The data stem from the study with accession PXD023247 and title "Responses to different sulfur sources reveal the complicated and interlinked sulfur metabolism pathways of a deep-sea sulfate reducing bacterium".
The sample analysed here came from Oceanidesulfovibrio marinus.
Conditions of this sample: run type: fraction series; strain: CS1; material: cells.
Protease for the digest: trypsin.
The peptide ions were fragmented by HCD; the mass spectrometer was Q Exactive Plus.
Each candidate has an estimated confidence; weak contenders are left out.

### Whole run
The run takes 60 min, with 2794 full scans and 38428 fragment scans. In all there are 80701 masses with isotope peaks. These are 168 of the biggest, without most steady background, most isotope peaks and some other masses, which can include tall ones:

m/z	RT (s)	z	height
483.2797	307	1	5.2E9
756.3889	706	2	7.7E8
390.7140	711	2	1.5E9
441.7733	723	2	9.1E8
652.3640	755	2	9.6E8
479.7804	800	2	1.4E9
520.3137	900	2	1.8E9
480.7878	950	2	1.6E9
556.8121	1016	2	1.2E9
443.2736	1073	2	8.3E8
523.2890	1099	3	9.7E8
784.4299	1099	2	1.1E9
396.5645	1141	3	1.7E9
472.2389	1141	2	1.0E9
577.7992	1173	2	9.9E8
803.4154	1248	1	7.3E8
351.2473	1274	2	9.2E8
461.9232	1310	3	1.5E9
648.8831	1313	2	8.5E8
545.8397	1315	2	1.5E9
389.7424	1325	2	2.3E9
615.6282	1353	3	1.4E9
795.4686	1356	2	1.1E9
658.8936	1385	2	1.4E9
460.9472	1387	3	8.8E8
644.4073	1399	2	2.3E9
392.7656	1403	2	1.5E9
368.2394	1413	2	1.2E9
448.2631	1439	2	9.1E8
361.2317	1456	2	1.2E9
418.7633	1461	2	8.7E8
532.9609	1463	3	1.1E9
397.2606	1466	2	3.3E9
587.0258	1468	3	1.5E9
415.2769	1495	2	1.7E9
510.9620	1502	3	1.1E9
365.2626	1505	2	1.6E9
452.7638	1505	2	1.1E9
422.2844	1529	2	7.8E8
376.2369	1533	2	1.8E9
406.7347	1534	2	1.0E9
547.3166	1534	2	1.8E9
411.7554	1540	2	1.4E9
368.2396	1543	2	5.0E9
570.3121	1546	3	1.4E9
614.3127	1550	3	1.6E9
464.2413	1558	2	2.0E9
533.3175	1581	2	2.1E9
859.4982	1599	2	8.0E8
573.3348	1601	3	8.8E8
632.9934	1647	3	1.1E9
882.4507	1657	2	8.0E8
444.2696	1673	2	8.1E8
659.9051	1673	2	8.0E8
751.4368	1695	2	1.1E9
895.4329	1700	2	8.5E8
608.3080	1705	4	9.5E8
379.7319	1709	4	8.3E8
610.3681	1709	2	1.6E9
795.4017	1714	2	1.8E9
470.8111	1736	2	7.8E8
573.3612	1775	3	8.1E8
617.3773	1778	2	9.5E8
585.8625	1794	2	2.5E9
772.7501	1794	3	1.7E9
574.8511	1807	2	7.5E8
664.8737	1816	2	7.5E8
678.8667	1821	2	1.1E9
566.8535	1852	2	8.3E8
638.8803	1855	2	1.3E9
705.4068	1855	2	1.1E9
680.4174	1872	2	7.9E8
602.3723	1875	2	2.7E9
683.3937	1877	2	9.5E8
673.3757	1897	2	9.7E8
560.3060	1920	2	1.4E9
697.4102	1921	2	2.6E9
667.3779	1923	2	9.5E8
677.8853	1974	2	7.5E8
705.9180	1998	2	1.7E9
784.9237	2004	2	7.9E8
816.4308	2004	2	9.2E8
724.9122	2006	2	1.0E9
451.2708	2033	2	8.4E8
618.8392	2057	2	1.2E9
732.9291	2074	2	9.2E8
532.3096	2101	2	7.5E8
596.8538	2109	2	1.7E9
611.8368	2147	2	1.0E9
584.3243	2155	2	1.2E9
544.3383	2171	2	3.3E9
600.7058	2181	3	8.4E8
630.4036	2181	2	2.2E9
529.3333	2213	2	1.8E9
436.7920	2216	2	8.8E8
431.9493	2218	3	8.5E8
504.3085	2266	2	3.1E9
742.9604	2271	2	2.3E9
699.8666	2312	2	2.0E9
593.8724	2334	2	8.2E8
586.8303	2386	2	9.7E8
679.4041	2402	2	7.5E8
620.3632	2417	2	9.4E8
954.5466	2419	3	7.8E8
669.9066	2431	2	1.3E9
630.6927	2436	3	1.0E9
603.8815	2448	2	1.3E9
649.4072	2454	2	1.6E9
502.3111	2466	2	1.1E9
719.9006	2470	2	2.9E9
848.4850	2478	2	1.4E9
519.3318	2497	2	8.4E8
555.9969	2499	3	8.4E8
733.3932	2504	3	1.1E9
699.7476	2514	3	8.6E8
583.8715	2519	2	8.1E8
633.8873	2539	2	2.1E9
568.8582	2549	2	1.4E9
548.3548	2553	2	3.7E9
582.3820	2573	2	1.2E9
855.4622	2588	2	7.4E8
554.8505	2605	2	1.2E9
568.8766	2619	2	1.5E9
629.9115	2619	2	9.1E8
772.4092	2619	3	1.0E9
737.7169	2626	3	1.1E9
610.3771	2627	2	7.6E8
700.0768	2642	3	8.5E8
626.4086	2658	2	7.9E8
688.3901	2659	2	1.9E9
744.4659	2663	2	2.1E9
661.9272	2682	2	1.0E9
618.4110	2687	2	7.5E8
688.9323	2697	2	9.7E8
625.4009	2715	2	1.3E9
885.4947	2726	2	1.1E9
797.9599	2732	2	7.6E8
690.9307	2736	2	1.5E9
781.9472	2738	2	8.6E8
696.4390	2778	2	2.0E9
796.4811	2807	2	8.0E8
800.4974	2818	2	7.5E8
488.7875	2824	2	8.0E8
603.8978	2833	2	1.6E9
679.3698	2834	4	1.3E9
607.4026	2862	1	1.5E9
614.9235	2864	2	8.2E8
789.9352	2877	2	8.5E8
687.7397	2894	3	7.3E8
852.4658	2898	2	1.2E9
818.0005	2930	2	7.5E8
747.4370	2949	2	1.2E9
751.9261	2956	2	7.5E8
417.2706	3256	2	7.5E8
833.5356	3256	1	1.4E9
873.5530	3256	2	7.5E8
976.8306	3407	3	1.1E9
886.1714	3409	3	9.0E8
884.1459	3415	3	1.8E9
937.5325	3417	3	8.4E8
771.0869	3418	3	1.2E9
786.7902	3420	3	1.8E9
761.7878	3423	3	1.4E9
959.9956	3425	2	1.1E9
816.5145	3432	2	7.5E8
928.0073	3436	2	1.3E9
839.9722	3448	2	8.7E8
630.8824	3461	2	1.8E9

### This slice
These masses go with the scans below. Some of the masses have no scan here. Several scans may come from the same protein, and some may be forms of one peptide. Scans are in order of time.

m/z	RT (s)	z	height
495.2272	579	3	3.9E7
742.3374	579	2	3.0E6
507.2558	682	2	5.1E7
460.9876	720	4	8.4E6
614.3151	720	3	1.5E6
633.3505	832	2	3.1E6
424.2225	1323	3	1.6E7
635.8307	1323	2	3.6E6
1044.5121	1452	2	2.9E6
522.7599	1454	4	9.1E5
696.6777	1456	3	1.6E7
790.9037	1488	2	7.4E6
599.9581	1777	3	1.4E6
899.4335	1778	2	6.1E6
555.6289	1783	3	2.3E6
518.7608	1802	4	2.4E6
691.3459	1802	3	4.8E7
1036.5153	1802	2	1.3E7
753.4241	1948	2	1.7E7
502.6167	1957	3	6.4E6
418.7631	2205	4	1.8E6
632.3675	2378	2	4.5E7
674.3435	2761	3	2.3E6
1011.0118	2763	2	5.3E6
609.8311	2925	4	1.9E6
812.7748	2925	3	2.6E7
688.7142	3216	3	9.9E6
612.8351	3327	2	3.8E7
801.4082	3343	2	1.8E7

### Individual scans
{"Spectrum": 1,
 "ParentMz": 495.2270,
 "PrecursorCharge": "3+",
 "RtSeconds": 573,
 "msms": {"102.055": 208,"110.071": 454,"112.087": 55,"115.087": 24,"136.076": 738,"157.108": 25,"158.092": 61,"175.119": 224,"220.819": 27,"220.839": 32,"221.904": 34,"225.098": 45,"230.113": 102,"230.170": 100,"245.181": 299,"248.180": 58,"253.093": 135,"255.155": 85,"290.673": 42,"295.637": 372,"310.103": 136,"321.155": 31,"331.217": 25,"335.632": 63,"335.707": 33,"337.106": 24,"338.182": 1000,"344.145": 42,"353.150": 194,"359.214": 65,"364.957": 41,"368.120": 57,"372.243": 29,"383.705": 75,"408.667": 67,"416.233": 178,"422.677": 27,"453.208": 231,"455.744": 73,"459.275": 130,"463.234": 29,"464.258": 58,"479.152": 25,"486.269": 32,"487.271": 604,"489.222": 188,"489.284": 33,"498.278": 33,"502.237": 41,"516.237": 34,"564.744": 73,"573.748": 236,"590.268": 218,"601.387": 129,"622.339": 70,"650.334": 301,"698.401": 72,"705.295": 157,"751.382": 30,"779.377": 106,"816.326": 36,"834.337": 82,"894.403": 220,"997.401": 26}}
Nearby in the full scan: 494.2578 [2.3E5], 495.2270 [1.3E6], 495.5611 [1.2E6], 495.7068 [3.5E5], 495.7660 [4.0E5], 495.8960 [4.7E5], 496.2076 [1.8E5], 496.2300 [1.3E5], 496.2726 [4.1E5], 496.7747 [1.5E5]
Annotated peaks: y1 (175.119), y2 (338.182), y3 (453.208), y4 (590.268), y4++ (295.637), y5 (705.295), y5++ (353.150), y6 (834.337), y7 (997.401), b1 (359.214), b2 (416.233), b3 (487.271), b4 (650.334), b5 (779.377), b6 (894.403), b7++ (516.237), b8++ (573.748), y1-H2O (157.108), y1-NH3 (158.092), y2-NH3 (321.155), y5-H2O++ (344.145), y6-H2O (816.326), y6-H2O++ (408.667), b8-H2O++ (564.744), a1 (331.217), a3 (459.275), a4 (622.339), a5 (751.382), parent-H2O+++ (489.222), int DH-CO (225.098), int DH (253.093), int DHD (368.120), immonium E (102.055), immonium H (110.071), immonium R-NH3 (112.087), immonium Y (136.076), intact tag (230.170)
Plausible peptides: {"[TMT6plex]-EGAYEDHDYR": "high, 99%"}
Source protein: Class I SAM-dependent methyltransferase (E8L03_19635, A0ABX6NLR6)

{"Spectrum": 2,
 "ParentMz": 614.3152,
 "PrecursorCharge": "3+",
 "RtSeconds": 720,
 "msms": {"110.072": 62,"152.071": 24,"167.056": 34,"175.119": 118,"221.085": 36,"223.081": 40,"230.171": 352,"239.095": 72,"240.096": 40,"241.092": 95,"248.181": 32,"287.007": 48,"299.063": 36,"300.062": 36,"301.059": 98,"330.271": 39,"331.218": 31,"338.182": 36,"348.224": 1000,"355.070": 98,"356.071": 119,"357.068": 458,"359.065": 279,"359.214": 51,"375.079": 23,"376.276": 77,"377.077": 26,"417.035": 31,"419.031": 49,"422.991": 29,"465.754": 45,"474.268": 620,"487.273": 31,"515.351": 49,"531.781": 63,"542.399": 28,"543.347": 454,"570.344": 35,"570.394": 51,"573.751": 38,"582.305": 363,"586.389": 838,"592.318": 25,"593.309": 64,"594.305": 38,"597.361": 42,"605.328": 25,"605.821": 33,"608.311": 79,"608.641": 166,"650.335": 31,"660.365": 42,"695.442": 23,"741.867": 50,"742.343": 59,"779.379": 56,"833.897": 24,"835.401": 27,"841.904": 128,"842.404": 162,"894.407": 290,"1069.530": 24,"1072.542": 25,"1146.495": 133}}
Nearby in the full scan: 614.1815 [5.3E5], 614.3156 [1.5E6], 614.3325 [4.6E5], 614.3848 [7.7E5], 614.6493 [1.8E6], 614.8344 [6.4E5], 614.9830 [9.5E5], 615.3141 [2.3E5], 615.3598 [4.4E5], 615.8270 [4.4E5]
Compared with scan 1, the neutral mass is about 357.26 Da heavier. Recurring here: scan 1's b1, b3, b4, b5, b6 and b8++. Moved by the same mass, divided by the ion's charge: that scan's y2 to 695.442 (y3 here), y4++ to 474.268 (y5++ here), y5++ to 531.781 (y6++ here).
Annotated peaks: y1 (376.276), y3 (695.442), y3++ (348.224), y5++ (474.268), y6++ (531.781), y10++ (741.867), b1 (359.214), b3 (487.273), b4 (650.335), b5 (779.379), b6 (894.407), b8 (1146.495), b8++ (573.751), y2-NH3 (515.351), y5-NH3++ (465.754), a1 (331.218), parent-H2O+++ (608.311), parent-NH3+++ (608.641), immonium H (110.072), intact tag (230.171)
Plausible peptides: {"[TMT6plex]-EGAYEDHDYRK[TMT6plex]": "high, 99%"}
Source protein: Class I SAM-dependent methyltransferase (E8L03_19635, A0ABX6NLR6)

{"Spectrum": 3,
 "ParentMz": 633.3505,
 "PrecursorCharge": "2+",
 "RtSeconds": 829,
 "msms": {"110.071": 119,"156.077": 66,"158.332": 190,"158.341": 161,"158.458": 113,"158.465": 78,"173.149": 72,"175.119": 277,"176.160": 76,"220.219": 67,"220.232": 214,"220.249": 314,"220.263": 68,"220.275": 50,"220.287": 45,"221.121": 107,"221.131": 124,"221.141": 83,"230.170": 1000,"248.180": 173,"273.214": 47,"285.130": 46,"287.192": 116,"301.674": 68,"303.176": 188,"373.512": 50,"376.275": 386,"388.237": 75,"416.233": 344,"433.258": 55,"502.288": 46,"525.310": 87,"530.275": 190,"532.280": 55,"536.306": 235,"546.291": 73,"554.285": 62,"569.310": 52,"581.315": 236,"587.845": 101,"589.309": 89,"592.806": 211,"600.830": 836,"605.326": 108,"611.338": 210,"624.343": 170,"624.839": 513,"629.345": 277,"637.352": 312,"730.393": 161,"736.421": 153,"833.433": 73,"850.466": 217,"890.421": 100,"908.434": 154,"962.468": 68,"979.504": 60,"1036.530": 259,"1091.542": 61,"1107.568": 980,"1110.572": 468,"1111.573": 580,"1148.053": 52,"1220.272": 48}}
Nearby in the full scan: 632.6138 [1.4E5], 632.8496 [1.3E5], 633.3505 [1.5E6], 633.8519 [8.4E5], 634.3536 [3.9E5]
Annotated peaks: y1 (376.275), y2 (536.306), y3 (637.352), y4 (736.421), y5 (850.466), y6 (979.504), b1 (287.192), b2 (416.233), b3 (530.275), b4 (629.345), b5 (730.393), b6 (890.421), y5-NH3 (833.433), b4-H2O (611.338), a2 (388.237), parent-H2O++ (624.343), parent-NH3++ (624.839), intact tag (230.170)
Plausible peptides: {"[TMT6plex]-GENVTC[Carbamidomethyl]K[TMT6plex]": "high, 99%"}
Source protein: Class I SAM-dependent methyltransferase (E8L03_19635, A0ABX6NLR6)

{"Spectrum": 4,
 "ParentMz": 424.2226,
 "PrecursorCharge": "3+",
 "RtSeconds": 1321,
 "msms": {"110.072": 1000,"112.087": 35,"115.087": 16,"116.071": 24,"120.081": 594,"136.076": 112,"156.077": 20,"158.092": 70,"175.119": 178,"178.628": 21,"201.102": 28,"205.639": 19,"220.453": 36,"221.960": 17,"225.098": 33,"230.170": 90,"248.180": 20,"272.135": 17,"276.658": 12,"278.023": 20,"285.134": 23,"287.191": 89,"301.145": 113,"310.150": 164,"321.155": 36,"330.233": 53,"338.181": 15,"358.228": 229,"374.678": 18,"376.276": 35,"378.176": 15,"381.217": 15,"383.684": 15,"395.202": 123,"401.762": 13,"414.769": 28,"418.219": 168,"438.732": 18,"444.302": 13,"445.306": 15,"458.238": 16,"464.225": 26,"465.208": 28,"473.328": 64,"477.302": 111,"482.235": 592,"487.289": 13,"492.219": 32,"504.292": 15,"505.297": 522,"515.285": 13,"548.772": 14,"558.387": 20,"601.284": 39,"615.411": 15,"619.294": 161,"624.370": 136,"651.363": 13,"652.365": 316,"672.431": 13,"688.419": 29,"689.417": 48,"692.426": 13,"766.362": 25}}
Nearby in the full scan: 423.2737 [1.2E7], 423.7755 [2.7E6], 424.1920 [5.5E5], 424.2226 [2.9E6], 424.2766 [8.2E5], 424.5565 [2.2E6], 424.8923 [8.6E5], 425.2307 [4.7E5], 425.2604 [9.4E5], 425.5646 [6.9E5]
Annotated peaks: y1 (175.119), y2 (338.181), y3 (395.202), y4 (482.235), y5 (619.294), y5++ (310.150), y6 (766.362), y6++ (383.684), b1 (287.191), b2 (358.228), b3 (505.297), b4 (652.365), b6++ (438.732), b8++ (548.772), y1-NH3 (158.092), y2-NH3 (321.155), y3-NH3 (378.176), y4-H2O (464.225), y4-NH3 (465.208), y5-H2O (601.284), y5-H2O++ (301.145), y6-H2O++ (374.678), b3-H2O (487.289), b7-H2O++ (458.238), a2 (330.233), a3 (477.302), a4 (624.370), parent-H2O+++ (418.219), int HS (225.098), int FH (285.134), immonium H (110.072), immonium R-NH3 (112.087), immonium F (120.081), immonium Y (136.076), intact tag (230.170)
Plausible peptides: {"[TMT6plex]-GAFFHSGYR": "high, 99%"}
Source protein: Methyltransferase domain-containing protein (E8L03_13070, A0ABX6NGP2)

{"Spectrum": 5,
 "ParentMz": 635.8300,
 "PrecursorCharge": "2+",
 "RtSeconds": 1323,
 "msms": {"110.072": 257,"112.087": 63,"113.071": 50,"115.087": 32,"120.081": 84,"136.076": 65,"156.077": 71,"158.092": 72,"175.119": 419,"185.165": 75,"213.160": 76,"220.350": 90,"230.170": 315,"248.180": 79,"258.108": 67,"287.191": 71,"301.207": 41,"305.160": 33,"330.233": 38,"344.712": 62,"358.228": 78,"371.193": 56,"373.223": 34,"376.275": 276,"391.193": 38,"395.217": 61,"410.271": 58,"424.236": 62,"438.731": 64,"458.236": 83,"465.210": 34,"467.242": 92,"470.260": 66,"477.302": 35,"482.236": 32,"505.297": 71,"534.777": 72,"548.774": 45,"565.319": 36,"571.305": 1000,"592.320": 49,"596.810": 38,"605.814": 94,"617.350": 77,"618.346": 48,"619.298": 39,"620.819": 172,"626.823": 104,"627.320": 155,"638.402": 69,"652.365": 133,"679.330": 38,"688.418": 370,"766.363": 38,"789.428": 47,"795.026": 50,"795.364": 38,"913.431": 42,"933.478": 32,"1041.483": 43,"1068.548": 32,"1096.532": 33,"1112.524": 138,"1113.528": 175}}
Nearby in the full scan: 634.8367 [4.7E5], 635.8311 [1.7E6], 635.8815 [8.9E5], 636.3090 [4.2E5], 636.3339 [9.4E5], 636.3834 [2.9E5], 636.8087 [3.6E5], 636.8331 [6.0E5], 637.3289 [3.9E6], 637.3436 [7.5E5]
Same neutral mass as scan 4, in a different charge state and at about the same time. The peaks in common include that scan's b3, b4, b6++, b8++, y1, y4, y5 and y6.
Annotated peaks: y1 (175.119), y4 (482.236), y5 (619.298), y6 (766.363), y7 (913.431), b1 (287.191), b2 (358.228), b3 (505.297), b4 (652.365), b5 (789.428), b5++ (395.217), b6++ (438.731), b7 (933.478), b7++ (467.242), b8 (1096.532), b8++ (548.774), y1-NH3 (158.092), y4-NH3 (465.210), b7-H2O++ (458.236), a2 (330.233), a3 (477.302), a8 (1068.548), parent-H2O++ (626.823), parent-NH3++ (627.320), immonium H (110.072), immonium R-NH3 (112.087), immonium F (120.081), immonium Y (136.076), intact tag (230.170)
Plausible peptides: {"[TMT6plex]-GAFFHSGYR": "high, 99%"}
Source protein: Methyltransferase domain-containing protein (E8L03_13070, A0ABX6NGP2)

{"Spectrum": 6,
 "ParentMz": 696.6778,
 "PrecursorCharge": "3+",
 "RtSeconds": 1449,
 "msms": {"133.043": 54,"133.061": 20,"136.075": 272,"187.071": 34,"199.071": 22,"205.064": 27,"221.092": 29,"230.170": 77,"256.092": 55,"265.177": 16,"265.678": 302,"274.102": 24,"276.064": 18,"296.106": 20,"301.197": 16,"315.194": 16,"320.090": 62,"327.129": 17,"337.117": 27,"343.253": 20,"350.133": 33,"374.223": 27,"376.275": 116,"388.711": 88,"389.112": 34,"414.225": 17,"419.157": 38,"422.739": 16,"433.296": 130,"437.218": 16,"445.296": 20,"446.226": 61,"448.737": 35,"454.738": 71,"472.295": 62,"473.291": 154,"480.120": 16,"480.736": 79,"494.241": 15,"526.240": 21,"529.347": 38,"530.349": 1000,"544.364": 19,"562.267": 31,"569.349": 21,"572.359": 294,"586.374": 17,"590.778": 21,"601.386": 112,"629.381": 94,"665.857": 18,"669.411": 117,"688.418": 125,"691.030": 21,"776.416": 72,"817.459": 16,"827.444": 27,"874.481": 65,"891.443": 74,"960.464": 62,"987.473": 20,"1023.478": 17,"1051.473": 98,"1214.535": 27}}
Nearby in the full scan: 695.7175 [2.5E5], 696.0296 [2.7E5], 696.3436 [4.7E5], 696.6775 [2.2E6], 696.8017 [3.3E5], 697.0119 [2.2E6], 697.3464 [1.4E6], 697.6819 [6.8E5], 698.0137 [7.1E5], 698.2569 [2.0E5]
Annotated peaks: y1 (376.275), y2 (433.296), y3 (530.349), y3++ (265.678), y4 (601.386), y4++ (301.197), y5 (688.418), y6 (817.459), y7 (874.481), b2 (374.223), b3 (473.291), b4 (572.359), b5 (629.381), b6 (776.416), b7 (891.443), b8 (1051.473), b9 (1214.535), y9-NH3++ (590.778), b7-CH4SO (827.444), b8-CH4SO (987.473), a3 (445.296), a4 (544.364), a8 (1023.478), int GE (187.071), int GM[Oxidation] (205.064), int YG (221.092), int GES-H2O (256.092), int GES (274.102), int DC[Carbamidomethyl] (276.064), int GM[Oxidation]D (320.090), int YGE (350.133), int VGM[Oxidation]D (419.157), int GM[Oxidation]DC[Carbamidomethyl] (480.120), immonium C(cam) (133.043), immonium Y (136.075), intact tag (230.170)
Plausible peptides: {"[TMT6plex]-GSVVGM[Oxidation]DC[Carbamidomethyl]YGESAPGK[TMT6plex]": "high, 99%"}
Source protein: Transketolase (tkt, A0ABX6NI42)

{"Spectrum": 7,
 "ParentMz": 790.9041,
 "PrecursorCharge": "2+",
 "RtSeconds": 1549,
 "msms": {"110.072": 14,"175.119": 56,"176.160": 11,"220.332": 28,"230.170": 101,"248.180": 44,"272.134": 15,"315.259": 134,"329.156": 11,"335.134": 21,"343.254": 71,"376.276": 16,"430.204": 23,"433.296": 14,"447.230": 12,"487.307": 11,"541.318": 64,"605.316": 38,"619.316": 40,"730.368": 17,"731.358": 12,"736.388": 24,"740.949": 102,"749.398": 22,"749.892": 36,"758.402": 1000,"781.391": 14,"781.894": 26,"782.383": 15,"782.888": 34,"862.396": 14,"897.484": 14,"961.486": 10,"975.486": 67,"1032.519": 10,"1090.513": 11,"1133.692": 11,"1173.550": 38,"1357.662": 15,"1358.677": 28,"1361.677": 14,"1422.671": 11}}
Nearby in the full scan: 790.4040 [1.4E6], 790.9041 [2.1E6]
Annotated peaks: nothing assigned
Plausible peptides: none found

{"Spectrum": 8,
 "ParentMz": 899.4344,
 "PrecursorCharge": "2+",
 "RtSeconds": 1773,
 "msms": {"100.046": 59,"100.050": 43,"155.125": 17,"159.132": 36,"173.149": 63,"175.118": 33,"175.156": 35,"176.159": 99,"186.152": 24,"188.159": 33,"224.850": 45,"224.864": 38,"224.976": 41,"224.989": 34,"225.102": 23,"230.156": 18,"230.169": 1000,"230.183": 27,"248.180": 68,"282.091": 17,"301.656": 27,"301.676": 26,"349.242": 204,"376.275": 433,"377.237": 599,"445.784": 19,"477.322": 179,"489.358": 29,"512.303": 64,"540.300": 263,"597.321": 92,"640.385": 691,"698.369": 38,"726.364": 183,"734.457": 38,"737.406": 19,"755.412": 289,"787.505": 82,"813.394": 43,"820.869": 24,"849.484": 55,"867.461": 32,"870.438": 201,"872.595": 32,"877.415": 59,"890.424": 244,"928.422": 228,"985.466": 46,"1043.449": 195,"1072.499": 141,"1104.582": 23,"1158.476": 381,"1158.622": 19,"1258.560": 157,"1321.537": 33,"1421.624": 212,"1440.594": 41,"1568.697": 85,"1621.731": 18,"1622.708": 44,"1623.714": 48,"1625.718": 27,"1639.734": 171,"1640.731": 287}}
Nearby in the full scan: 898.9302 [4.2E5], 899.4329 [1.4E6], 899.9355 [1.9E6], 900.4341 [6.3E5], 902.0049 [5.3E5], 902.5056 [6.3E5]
Annotated peaks: y1 (376.275), y2 (477.322), y3 (640.385), y4 (755.412), y5 (870.438), y6 (985.466), y7 (1072.499), y9 (1258.560), y10 (1421.624), b1 (377.237), b2 (540.300), b3 (597.321), b4 (726.364), b5 (813.394), b6 (928.422), b7 (1043.449), b8 (1158.476), b9 (1321.537), y4-H2O (737.406), a1 (349.242), a2 (512.303), a4 (698.369), parent-H2O++ (890.424), intact tag (230.169)
Plausible peptides: {"[TMT6plex]-FYGESDDDYTK[TMT6plex]": "high, 99%"}
Source protein: Methyltransferase domain-containing protein (E8L03_13070, A0ABX6NGP2)

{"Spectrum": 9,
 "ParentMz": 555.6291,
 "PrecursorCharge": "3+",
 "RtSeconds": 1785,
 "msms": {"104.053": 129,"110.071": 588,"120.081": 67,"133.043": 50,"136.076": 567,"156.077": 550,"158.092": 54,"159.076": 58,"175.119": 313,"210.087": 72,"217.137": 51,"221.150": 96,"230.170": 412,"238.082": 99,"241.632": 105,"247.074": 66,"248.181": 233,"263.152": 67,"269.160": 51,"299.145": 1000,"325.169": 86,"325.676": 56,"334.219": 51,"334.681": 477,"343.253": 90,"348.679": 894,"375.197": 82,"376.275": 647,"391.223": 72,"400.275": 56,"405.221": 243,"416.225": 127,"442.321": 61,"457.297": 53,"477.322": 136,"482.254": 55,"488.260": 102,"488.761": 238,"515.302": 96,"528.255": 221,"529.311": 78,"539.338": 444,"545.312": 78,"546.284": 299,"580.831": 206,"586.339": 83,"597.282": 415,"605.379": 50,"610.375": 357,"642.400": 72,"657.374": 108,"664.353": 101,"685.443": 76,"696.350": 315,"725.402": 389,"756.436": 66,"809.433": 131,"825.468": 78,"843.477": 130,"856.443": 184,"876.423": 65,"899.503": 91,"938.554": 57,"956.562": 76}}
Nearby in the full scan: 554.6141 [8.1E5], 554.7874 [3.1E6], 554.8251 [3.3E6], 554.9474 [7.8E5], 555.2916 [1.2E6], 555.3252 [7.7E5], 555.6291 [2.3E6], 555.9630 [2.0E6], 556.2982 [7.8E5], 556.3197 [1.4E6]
Annotated peaks: y1 (376.275), y2 (539.338), y3 (610.375), y4 (725.402), y5 (856.443), b2 (482.254), b2++ (241.632), b3 (597.282), b3++ (299.145), b4 (696.350), b4++ (348.679), b5 (809.433), b5++ (405.221), b7++ (528.255), int MD (247.074), immonium M (104.053), immonium H (110.071), immonium Y (136.076), intact tag (230.170)
Plausible peptides: {"[TMT6plex]-DHDVLMDAYK[TMT6plex]": "high, 99%"}
Source protein: Class I SAM-dependent methyltransferase (E8L03_19635, A0ABX6NLR6)

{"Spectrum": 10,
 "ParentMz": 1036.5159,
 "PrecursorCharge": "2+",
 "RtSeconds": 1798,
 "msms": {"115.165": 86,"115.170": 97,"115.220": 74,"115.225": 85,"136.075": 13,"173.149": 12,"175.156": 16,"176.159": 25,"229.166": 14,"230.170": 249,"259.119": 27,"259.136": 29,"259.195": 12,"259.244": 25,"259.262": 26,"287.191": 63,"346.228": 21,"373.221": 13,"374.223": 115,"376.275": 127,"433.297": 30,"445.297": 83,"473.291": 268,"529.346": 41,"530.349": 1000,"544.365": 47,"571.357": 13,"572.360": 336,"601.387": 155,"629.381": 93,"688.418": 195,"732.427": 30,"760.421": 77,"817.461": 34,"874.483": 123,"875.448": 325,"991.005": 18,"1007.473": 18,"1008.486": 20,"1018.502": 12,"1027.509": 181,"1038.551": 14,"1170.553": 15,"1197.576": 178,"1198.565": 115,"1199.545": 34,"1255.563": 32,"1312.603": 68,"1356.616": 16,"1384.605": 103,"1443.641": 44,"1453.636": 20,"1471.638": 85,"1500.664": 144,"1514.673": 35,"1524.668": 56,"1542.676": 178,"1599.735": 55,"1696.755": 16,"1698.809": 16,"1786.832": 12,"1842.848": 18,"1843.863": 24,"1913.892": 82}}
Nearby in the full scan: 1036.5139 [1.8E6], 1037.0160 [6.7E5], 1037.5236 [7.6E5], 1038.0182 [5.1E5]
Against scan 6, this peptide measures about 15.99 Da lighter. Recurring here: that scan's b5, y1, y2, y3, y4, y5, y6 and y7. Shifted by that mass: scan 6's b6 to 760.421, b7 to 875.448.
Annotated peaks: y1 (376.275), y2 (433.297), y3 (530.349), y4 (601.387), y5 (688.418), y6 (817.461), y7 (874.483), y9 (1197.576), y10 (1312.603), y11 (1443.641), y12 (1500.664), y13 (1599.735), y14 (1698.809), b1 (287.191), b2 (374.223), b3 (473.291), b4 (572.360), b5 (629.381), b6 (760.421), b7 (875.448), b10 (1255.563), b11 (1384.605), b12 (1471.638), b13 (1542.676), b15 (1696.755), b12-H2O (1453.636), b13-H2O (1524.668), a1 (259.195), a2 (346.228), a3 (445.297), a4 (544.365), a6 (732.427), a11 (1356.616), a13 (1514.673), parent-H2O++ (1027.509), immonium Y (136.075), intact tag (230.170)
Plausible peptides: {"[TMT6plex]-GSVVGMDC[Carbamidomethyl]YGESAPGK[TMT6plex]": "high, 99%"}
Source protein: Transketolase (tkt, A0ABX6NI42)

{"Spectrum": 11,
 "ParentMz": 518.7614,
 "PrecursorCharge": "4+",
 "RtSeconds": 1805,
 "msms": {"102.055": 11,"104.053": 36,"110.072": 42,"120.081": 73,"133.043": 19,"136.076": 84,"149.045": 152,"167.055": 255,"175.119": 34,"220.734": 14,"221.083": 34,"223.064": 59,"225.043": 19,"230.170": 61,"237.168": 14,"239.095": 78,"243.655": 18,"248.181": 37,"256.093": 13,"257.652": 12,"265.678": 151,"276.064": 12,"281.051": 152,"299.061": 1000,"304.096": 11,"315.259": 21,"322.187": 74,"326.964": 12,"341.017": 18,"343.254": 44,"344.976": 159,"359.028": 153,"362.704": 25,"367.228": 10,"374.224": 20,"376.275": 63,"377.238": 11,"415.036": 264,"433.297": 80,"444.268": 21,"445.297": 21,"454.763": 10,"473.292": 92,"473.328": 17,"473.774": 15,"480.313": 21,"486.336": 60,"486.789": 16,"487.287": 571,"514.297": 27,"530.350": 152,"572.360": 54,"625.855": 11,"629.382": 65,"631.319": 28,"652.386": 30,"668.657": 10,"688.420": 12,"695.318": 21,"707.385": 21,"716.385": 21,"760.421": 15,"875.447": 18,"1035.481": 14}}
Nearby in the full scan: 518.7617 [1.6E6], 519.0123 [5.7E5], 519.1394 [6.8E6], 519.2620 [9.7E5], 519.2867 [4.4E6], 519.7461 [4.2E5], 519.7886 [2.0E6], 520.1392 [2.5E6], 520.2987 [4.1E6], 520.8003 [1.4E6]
The same neutral mass as scan 10, in a different charge state and at about the same time. Shared peaks include scan 10's b4, b5, b6, b7, y1, y2, y3 and y5.
Annotated peaks: y1 (376.275), y2 (433.297), y3 (530.350), y3++ (265.678), y5 (688.420), b2 (374.224), b3 (473.292), b4 (572.360), b5 (629.382), b6 (760.421), b7 (875.447), b8 (1035.481), a3 (445.297), immonium E (102.055), immonium M (104.053), immonium C(cam) (133.043), immonium Y (136.076), intact tag (230.170)
Plausible peptides: {"[TMT6plex]-GSVVGMDC[Carbamidomethyl]YGESAPGK[TMT6plex]": "high, 99%"}
Source protein: Transketolase (tkt, A0ABX6NI42)

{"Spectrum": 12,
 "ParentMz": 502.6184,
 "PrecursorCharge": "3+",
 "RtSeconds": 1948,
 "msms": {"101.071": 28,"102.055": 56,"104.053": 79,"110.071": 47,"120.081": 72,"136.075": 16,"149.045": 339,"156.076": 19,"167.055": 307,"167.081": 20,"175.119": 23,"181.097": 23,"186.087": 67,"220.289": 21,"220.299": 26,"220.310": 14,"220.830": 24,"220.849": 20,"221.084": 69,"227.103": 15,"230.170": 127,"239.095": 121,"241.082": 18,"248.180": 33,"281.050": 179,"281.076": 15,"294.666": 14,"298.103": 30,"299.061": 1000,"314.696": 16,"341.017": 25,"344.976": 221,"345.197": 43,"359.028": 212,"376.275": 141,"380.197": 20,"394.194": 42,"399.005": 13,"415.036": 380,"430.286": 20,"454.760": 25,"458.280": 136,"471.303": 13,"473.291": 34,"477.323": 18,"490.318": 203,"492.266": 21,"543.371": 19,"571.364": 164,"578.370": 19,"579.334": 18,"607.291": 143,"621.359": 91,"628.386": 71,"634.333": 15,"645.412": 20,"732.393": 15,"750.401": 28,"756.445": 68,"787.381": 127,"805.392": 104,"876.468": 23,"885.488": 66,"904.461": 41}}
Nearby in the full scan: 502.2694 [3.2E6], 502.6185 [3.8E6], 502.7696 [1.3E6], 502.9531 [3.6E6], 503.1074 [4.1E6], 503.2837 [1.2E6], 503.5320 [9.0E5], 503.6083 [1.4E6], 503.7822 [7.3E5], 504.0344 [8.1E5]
Annotated peaks: y1 (376.275), y2 (490.318), y3 (621.359), y4 (750.401), b1 (345.197), b2 (458.280), b3 (571.364), b4 (628.386), b5 (756.445), b6 (885.488), y2-NH3 (473.291), y4-H2O (732.393), a2 (430.286), a3 (543.371), immonium Q (101.071), immonium E (102.055), immonium M (104.053), intact tag (230.170)
Plausible peptides: {"[TMT6plex]-DLIGQEMNK[TMT6plex]": "high, 99%"}
Source protein: Uncharacterized protein (E8L03_14675, A0ABX6NHJ4)

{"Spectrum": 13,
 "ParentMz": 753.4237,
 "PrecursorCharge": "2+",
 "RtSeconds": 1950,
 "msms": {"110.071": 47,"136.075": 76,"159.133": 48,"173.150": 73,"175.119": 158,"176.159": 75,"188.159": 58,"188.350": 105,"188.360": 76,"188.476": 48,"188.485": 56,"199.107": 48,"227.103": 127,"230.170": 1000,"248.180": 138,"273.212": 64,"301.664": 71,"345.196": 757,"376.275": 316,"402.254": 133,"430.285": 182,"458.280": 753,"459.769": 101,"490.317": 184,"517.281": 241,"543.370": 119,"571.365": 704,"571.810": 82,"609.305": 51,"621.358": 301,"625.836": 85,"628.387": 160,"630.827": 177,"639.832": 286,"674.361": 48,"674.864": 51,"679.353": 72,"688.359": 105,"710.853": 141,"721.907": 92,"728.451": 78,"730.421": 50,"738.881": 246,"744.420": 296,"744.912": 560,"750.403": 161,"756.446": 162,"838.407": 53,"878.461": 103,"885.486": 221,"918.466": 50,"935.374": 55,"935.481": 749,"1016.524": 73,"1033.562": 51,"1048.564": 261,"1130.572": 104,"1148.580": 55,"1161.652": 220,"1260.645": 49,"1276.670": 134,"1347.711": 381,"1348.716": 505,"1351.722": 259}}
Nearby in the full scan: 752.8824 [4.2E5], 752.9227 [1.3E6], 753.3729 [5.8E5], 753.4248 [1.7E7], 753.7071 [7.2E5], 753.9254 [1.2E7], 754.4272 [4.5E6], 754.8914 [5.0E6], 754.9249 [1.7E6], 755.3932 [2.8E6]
Same neutral mass as scan 12, at another charge and at about the same time. The peaks in common include that scan's b3, b4, b5, b6, y1, y2, y3 and y4.
Annotated peaks: y1 (376.275), y2 (490.317), y3 (621.358), y4 (750.403), y5 (878.461), y6 (935.481), y7 (1048.564), y8 (1161.652), b1 (345.196), b2 (458.280), b3 (571.365), b4 (628.387), b5 (756.446), b6 (885.486), b7 (1016.524), b8 (1130.572), a2 (430.285), a3 (543.370), a5 (728.451), parent-H2O++ (744.420), parent-NH3++ (744.912), intact tag (230.170)
Plausible peptides: {"[TMT6plex]-DLIGQEMNK[TMT6plex]": "high, 99%"}
Source protein: Uncharacterized protein (E8L03_14675, A0ABX6NHJ4)

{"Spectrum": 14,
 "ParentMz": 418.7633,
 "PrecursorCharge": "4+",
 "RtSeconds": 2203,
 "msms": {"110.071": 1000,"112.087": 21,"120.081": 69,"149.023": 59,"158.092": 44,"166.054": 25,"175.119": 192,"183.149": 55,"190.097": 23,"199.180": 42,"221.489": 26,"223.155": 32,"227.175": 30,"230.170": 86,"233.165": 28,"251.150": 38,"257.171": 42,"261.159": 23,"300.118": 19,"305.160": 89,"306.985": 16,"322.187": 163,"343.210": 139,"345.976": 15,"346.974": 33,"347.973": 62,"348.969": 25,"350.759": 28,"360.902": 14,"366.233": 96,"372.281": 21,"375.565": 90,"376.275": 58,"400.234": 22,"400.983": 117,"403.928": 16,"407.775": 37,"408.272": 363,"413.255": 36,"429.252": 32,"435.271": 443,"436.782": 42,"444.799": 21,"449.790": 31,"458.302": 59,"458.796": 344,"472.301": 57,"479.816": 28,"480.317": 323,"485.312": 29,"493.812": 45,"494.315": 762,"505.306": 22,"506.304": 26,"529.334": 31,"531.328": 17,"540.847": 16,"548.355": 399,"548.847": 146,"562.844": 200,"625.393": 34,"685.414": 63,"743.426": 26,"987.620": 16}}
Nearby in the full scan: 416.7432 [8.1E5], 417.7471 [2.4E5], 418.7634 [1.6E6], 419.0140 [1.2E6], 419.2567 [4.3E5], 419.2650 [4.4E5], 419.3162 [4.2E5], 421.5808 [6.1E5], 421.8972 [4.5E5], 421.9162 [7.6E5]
Annotated peaks: y1 (175.119), y2 (322.187), y3 (435.271), y4 (548.355), y5 (685.414), y5++ (343.210), y7++ (429.252), b2++ (350.759), b3++ (408.272), b4++ (458.796), b5 (987.620), b5++ (494.315), b6++ (562.844), b6+++ (375.565), b7+++ (413.255), y1-NH3 (158.092), y2-NH3 (305.160), y4-NH3 (531.328), b4-H2O++ (449.790), b5-H2O++ (485.312), int LL-CO (199.180), int HL-CO (223.155), int LL (227.175), int LF-CO (233.165), int HL (251.150), int LF (261.159), immonium H (110.071), immonium R-NH3 (112.087), immonium F (120.081), intact tag (230.170)
Plausible peptides: {"[TMT6plex]-LK[TMT6plex]DTAHLLFR": "high, 99%"}
Source protein: Uncharacterized protein (E8L03_14675, A0ABX6NHJ4)

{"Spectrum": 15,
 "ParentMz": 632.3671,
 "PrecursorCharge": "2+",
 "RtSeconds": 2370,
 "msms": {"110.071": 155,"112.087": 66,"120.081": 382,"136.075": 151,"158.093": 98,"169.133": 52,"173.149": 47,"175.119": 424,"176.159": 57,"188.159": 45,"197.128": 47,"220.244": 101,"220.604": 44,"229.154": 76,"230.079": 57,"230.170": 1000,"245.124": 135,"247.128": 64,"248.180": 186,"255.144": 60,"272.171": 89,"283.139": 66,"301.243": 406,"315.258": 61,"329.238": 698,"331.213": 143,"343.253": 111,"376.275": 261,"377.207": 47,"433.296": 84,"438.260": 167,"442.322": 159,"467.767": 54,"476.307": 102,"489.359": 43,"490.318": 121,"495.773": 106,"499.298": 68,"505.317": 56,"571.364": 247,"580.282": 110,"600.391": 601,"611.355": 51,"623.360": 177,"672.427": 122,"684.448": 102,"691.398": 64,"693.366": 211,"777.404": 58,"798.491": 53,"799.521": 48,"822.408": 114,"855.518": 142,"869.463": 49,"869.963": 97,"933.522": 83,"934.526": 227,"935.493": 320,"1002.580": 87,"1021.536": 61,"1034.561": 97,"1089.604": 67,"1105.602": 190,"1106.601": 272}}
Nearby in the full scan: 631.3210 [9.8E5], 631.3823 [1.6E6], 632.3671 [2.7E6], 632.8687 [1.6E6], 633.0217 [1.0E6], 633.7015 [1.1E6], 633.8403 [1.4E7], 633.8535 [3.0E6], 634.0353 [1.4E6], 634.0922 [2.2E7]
Annotated peaks: y1 (175.119), y6 (580.282), y7 (693.366), y8 (822.408), y9 (935.493), b1 (329.238), b2 (442.322), b3 (571.364), b4 (684.448), b6 (798.491), b7 (855.518), b8 (1002.580), b9 (1089.604), y1-NH3 (158.093), y2-NH3 (245.124), a1 (301.243), parent-H2O++ (623.360), immonium R-NH3 (112.087), immonium F (120.081), intact tag (230.170)
Plausible peptides: {"[TMT6plex]-VLEIGGGFSR": "high, 99%"}
Source protein: Methyltransferase domain-containing protein (E8L03_13070, A0ABX6NGP2)

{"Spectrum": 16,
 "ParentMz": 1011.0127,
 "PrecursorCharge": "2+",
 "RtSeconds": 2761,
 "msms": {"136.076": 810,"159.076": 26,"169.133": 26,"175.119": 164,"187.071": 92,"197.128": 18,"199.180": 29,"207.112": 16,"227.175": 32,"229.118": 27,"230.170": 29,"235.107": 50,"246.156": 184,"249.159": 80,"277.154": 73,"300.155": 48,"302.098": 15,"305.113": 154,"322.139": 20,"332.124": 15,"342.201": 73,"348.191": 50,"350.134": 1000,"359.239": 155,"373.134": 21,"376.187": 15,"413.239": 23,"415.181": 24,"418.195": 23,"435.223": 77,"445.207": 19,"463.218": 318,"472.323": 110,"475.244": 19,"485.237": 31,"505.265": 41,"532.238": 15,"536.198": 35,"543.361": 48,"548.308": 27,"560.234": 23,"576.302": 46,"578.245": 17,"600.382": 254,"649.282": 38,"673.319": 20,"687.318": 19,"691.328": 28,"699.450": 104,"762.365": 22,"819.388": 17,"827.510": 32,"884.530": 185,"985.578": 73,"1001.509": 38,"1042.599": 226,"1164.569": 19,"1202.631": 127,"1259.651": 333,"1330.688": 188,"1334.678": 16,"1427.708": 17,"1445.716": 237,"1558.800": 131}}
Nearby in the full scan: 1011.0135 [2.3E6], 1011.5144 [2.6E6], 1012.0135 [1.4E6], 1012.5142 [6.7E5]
Annotated peaks: y1 (175.119), y2 (246.156), y3 (359.239), y4 (472.323), y5 (543.361), y6 (600.382), y7 (699.450), y8 (827.510), y9 (884.530), y10 (985.578), y11 (1042.599), y12 (1202.631), y13 (1259.651), y14 (1330.688), y15 (1445.716), y16 (1558.800), b2 (187.071), b3 (350.134), b4 (463.218), b5 (576.302), b6 (691.328), b7 (762.365), b8 (819.388), y15-H2O (1427.708), b3-H2O (332.124), b4-H2O (445.207), b6-H2O (673.319), a2 (159.076), a3 (322.139), a4 (435.223), a5 (548.308), int IL-CO (199.180), int AY-CO (207.112), int IL (227.175), int LD (229.118), int AY (235.107), int YI-CO (249.159), int YI (277.154), int LDA (300.155), int ILD (342.201), int AYI (348.191), int ILDA (413.239), int YILD (505.265), immonium Y (136.076)
Plausible peptides: {"DAYILDAGC[Carbamidomethyl]GTGQVGALLAR": "high, 99%"}
Source protein: Class I SAM-dependent methyltransferase (E8L03_19635, A0ABX6NLR6)

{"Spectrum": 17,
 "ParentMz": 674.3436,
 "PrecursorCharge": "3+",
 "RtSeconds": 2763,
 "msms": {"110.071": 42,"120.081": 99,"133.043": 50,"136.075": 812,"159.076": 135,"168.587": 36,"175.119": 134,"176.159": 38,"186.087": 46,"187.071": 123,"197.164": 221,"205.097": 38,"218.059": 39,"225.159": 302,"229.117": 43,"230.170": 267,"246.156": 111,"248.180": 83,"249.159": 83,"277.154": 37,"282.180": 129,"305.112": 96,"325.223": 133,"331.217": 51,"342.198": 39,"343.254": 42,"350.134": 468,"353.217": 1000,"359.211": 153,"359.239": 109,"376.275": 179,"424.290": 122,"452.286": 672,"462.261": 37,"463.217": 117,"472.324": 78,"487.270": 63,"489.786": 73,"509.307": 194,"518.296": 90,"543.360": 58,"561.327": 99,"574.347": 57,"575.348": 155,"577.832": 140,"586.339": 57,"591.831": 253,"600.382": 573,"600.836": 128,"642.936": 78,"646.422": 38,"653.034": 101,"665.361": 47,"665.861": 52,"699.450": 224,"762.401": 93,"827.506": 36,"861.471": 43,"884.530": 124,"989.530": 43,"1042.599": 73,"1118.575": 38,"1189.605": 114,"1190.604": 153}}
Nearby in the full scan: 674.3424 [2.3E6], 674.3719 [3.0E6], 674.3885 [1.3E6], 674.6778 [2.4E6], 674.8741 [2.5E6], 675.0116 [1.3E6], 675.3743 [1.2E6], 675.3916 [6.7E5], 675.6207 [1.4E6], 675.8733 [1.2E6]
Same neutral mass as scan 16, in a different charge state and at about the same time. Shared peaks include scan 16's y3, y4, y5, y6, y7, y8, y9 and y11.
Annotated peaks: y1 (175.119), y2 (246.156), y3 (359.239), y4 (472.324), y5 (543.360), y6 (600.382), y7 (699.450), y8 (827.506), y9 (884.530), y11 (1042.599), b2 (187.071), b3 (350.134), b4 (463.217), a2 (159.076), immonium C(cam) (133.043), immonium Y (136.075)
Plausible peptides: {"DAYILDAGC[Carbamidomethyl]GTGQVGALLAR": "high, 99%"}
Source protein: Class I SAM-dependent methyltransferase (E8L03_19635, A0ABX6NLR6)

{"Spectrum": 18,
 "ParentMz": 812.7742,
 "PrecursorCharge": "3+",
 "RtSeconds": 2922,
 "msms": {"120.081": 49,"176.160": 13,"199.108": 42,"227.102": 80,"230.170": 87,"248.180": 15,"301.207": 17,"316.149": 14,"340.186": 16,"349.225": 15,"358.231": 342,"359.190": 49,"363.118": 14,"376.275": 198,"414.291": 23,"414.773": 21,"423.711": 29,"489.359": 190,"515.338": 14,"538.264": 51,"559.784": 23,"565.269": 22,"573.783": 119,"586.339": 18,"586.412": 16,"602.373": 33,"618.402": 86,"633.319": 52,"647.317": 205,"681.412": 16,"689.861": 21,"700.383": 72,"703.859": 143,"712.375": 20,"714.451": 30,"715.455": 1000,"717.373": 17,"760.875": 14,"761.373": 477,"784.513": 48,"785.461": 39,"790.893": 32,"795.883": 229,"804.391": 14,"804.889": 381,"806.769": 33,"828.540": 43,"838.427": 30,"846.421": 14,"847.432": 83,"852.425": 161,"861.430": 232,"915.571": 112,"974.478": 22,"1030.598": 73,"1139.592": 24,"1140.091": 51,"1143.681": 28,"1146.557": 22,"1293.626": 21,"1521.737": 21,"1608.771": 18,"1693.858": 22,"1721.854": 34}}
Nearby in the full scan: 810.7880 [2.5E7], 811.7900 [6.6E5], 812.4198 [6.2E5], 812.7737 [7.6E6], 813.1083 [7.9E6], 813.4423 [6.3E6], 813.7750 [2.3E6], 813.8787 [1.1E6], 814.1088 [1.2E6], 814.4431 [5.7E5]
Annotated peaks: y1 (376.275), y2 (489.359), y3 (618.402), y4 (715.455), y4++ (358.231), y5 (828.540), y5++ (414.773), y6 (915.571), y7 (1030.598), y8 (1143.681), b4 (717.373), b4++ (359.190), b5 (846.421), b5++ (423.711), b7++ (538.264), b8 (1146.557), b8++ (573.783), b9 (1293.626), b9++ (647.317), b10++ (703.859), b11 (1521.737), b11++ (761.373), b12 (1608.771), b12++ (804.889), b13 (1721.854), b13++ (861.430), b15++ (974.478), y4-H2O++ (349.225), b8-NH3++ (565.269), b12-H2O++ (795.883), b13-H2O++ (852.425), a13 (1693.858), parent-H2O+++ (806.769), int PE-CO (199.108), int PE (227.102), int LDS (316.149), int LPE (340.186), immonium F (120.081), intact tag (230.170)
Plausible peptides: {"[TMT6plex]-SERDETQAFLDSLPELK[TMT6plex]": "high, 99%"}
Source protein: YkgJ family cysteine cluster protein (DQK91_19445, A0A6P1ZCM5)

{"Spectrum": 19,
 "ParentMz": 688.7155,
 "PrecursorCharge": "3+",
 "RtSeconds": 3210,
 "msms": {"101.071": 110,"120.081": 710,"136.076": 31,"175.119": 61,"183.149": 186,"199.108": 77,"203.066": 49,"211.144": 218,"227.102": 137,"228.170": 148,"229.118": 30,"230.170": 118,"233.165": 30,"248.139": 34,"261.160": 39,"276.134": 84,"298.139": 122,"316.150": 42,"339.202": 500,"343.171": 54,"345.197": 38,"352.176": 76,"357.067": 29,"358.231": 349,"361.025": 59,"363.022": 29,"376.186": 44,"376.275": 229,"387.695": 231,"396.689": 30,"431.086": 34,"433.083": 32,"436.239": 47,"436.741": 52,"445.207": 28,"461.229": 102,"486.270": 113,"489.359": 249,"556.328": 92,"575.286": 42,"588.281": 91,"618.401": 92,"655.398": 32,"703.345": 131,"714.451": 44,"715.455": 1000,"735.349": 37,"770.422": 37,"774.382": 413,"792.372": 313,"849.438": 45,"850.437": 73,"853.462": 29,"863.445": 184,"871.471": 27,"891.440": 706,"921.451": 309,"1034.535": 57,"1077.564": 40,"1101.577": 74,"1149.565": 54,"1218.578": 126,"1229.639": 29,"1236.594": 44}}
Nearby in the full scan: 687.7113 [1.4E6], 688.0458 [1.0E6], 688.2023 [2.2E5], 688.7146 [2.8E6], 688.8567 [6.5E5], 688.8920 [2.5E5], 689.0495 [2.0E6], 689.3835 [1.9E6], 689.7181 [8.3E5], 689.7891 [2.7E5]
Against scan 18, this peptide measures about 372.18 Da lighter. The peaks in common include that scan's y1, y2, y3, y4 and y4++. Shifted by that mass: that scan's b4 to 345.197 (b1 here), b8 to 774.382 (b5 here), b9 to 921.451 (b6 here), b11 to 1149.565 (b8 here), b12 to 1236.594 (b9 here).
Annotated peaks: y1 (376.275), y2 (489.359), y3 (618.401), y4 (715.455), y4++ (358.231), b1 (345.197), b3 (575.286), b4 (703.345), b5 (774.382), b6 (921.451), b7 (1034.535), b8 (1149.565), b9 (1236.594), b9-H2O (1218.578), int LP-CO (183.149), int PE-CO (199.108), int DS (203.066), int LP (211.144), int PE (227.102), int LD (229.118), int FL-CO (233.165), int FL (261.160), int LDS-H2O (298.139), int LDS (316.150), int FLD (376.186), immonium Q (101.071), immonium F (120.081), intact tag (230.170)
Plausible peptides: {"[TMT6plex]-DETQAFLDSLPELK[TMT6plex]": "high, 99%"}
Source protein: YkgJ family cysteine cluster protein (DQK91_19445, A0A6P1ZCM5)

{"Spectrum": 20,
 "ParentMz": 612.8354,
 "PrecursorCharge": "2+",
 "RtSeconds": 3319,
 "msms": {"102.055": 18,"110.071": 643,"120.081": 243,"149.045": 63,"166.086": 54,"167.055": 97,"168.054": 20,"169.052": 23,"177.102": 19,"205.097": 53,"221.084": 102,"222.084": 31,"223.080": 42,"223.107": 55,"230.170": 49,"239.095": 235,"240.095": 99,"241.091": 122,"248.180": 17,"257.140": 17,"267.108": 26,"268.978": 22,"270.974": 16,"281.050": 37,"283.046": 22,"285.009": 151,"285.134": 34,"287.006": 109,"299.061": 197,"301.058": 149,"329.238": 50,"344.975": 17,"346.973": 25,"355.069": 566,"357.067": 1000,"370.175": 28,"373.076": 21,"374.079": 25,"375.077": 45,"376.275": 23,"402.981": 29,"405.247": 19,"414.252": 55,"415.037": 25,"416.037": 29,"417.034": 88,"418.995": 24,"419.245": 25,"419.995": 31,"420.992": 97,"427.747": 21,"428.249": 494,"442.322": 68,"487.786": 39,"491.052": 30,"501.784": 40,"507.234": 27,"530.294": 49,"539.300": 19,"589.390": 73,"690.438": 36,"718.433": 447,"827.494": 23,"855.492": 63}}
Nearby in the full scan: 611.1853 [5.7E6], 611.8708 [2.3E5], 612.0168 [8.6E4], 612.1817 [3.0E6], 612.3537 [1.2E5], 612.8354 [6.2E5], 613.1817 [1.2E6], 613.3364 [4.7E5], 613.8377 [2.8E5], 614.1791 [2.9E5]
Annotated peaks: y1 (166.086), y2 (223.107), y3 (370.175), y4 (507.234), b1 (329.238), b2 (442.322), b3 (589.390), b4 (718.433), b5 (855.492), b5++ (428.249), b6++ (501.784), b7++ (530.294), y2-H2O (205.097), b5-H2O++ (419.245), a4 (690.438), a5 (827.494), immonium E (102.055), immonium H (110.071), immonium F (120.081), intact tag (230.170)
Plausible peptides: {"[TMT6plex]-VLFEHFGF": "high, 99%"}
Source protein: Transketolase (tkt, A0ABX6NI42)

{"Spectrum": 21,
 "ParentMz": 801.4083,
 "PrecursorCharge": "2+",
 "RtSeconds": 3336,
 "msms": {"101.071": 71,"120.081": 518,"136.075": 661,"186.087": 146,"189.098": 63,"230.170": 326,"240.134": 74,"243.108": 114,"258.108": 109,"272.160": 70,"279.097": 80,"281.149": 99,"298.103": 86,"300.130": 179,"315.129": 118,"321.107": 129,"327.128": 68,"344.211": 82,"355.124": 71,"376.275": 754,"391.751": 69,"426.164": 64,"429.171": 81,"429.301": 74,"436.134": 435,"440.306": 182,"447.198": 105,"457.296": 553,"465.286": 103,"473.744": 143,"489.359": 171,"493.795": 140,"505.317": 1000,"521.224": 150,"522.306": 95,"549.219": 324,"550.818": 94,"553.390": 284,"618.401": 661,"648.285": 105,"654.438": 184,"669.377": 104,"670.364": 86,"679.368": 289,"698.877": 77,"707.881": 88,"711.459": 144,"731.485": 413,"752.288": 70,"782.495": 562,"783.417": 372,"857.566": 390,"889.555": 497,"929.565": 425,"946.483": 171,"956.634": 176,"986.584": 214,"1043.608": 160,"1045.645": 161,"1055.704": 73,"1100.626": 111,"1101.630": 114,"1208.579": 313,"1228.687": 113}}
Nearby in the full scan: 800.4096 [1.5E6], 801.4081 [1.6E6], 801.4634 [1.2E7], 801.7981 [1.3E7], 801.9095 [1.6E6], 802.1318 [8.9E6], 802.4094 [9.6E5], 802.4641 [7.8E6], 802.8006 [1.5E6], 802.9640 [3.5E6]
Annotated peaks: y2 (281.149), b1 (344.211), b2 (457.296), b4 (669.377), b5 (783.417), b6 (946.483), b8 (1208.579), a2 (429.301), int PDN (327.128), int YFD (426.164), int PDNYFD (752.288), immonium F (120.081), immonium Y (136.075), intact tag (230.170)
Plausible peptides: {"[TMT6plex]-NIPDNYFDIVY": "high, 99%"}
Source protein: Methyltransferase domain-containing protein (E8L03_13070, A0ABX6NGP2)

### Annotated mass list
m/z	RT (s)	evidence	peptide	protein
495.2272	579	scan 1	[TMT6plex]-EGAYEDHDYR	Class I SAM-dependent methyltransferase (A0ABX6NLR6)
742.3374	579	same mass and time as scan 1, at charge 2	[TMT6plex]-EGAYEDHDYR	Class I SAM-dependent methyltransferase (A0ABX6NLR6)
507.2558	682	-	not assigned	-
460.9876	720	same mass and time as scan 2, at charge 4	[TMT6plex]-EGAYEDHDYRK[TMT6plex]	Class I SAM-dependent methyltransferase (A0ABX6NLR6)
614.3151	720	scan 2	[TMT6plex]-EGAYEDHDYRK[TMT6plex]	Class I SAM-dependent methyltransferase (A0ABX6NLR6)
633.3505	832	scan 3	[TMT6plex]-GENVTC[Carbamidomethyl]K[TMT6plex]	Class I SAM-dependent methyltransferase (A0ABX6NLR6)
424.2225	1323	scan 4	[TMT6plex]-GAFFHSGYR	Methyltransferase domain-containing protein (A0ABX6NGP2)
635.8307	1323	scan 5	[TMT6plex]-GAFFHSGYR	Methyltransferase domain-containing protein (A0ABX6NGP2)
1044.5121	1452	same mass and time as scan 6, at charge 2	[TMT6plex]-GSVVGM[Oxidation]DC[Carbamidomethyl]YGESAPGK[TMT6plex]	tkt
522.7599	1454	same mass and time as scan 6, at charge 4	[TMT6plex]-GSVVGM[Oxidation]DC[Carbamidomethyl]YGESAPGK[TMT6plex]	tkt
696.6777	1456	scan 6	[TMT6plex]-GSVVGM[Oxidation]DC[Carbamidomethyl]YGESAPGK[TMT6plex]	tkt
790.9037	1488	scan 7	not assigned	-
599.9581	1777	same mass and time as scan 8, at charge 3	[TMT6plex]-FYGESDDDYTK[TMT6plex]	Methyltransferase domain-containing protein (A0ABX6NGP2)
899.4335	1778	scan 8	[TMT6plex]-FYGESDDDYTK[TMT6plex]	Methyltransferase domain-containing protein (A0ABX6NGP2)
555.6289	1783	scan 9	[TMT6plex]-DHDVLMDAYK[TMT6plex]	Class I SAM-dependent methyltransferase (A0ABX6NLR6)
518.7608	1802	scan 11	[TMT6plex]-GSVVGMDC[Carbamidomethyl]YGESAPGK[TMT6plex]	tkt
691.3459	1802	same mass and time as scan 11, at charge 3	[TMT6plex]-GSVVGMDC[Carbamidomethyl]YGESAPGK[TMT6plex]	tkt
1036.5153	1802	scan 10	[TMT6plex]-GSVVGMDC[Carbamidomethyl]YGESAPGK[TMT6plex]	tkt
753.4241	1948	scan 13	[TMT6plex]-DLIGQEMNK[TMT6plex]	Uncharacterized protein (A0ABX6NHJ4)
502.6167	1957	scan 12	[TMT6plex]-DLIGQEMNK[TMT6plex]	Uncharacterized protein (A0ABX6NHJ4)
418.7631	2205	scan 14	[TMT6plex]-LK[TMT6plex]DTAHLLFR	Uncharacterized protein (A0ABX6NHJ4)
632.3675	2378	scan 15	[TMT6plex]-VLEIGGGFSR	Methyltransferase domain-containing protein (A0ABX6NGP2)
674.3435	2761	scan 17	DAYILDAGC[Carbamidomethyl]GTGQVGALLAR	Class I SAM-dependent methyltransferase (A0ABX6NLR6)
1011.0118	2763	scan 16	DAYILDAGC[Carbamidomethyl]GTGQVGALLAR	Class I SAM-dependent methyltransferase (A0ABX6NLR6)
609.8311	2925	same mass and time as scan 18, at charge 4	[TMT6plex]-SERDETQAFLDSLPELK[TMT6plex]	YkgJ family cysteine cluster protein (A0A6P1ZCM5)
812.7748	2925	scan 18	[TMT6plex]-SERDETQAFLDSLPELK[TMT6plex]	YkgJ family cysteine cluster protein (A0A6P1ZCM5)
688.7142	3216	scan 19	[TMT6plex]-DETQAFLDSLPELK[TMT6plex]	YkgJ family cysteine cluster protein (A0A6P1ZCM5)
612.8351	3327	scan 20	[TMT6plex]-VLFEHFGF	tkt
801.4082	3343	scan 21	[TMT6plex]-NIPDNYFDIVY	Methyltransferase domain-containing protein (A0ABX6NGP2)

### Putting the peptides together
- Scans 1, 2, 3, 9, 16 and 17: 5 peptides of Class I SAM-dependent methyltransferase (E8L03_19635, A0ABX6NLR6). These scans cover residues 14-23, 56-75, 157-167 and 191-197 of its 205 residues.
- Scans 4, 5, 8, 15 and 21: 4 peptides of Methyltransferase domain-containing protein (E8L03_13070, A0ABX6NGP2). These scans cover residues 8-16, 43-53, 78-87 and 133-143 of its 258 residues.
- Scans 6, 10, 11 and 20: 2 peptides of Transketolase (tkt, A0ABX6NI42). These scans cover residues 632-655 of its 670 residues.
- Scans 12, 13 and 14: 2 peptides of Uncharacterized protein (E8L03_14675, A0ABX6NHJ4). These scans cover residues 48-56 and 62-71 of its 261 residues.
- Scans 18 and 19: 2 peptides of YkgJ family cysteine cluster protein (DQK91_19445, A0A6P1ZCM5). These scans cover residues 2-18 of its 255 residues.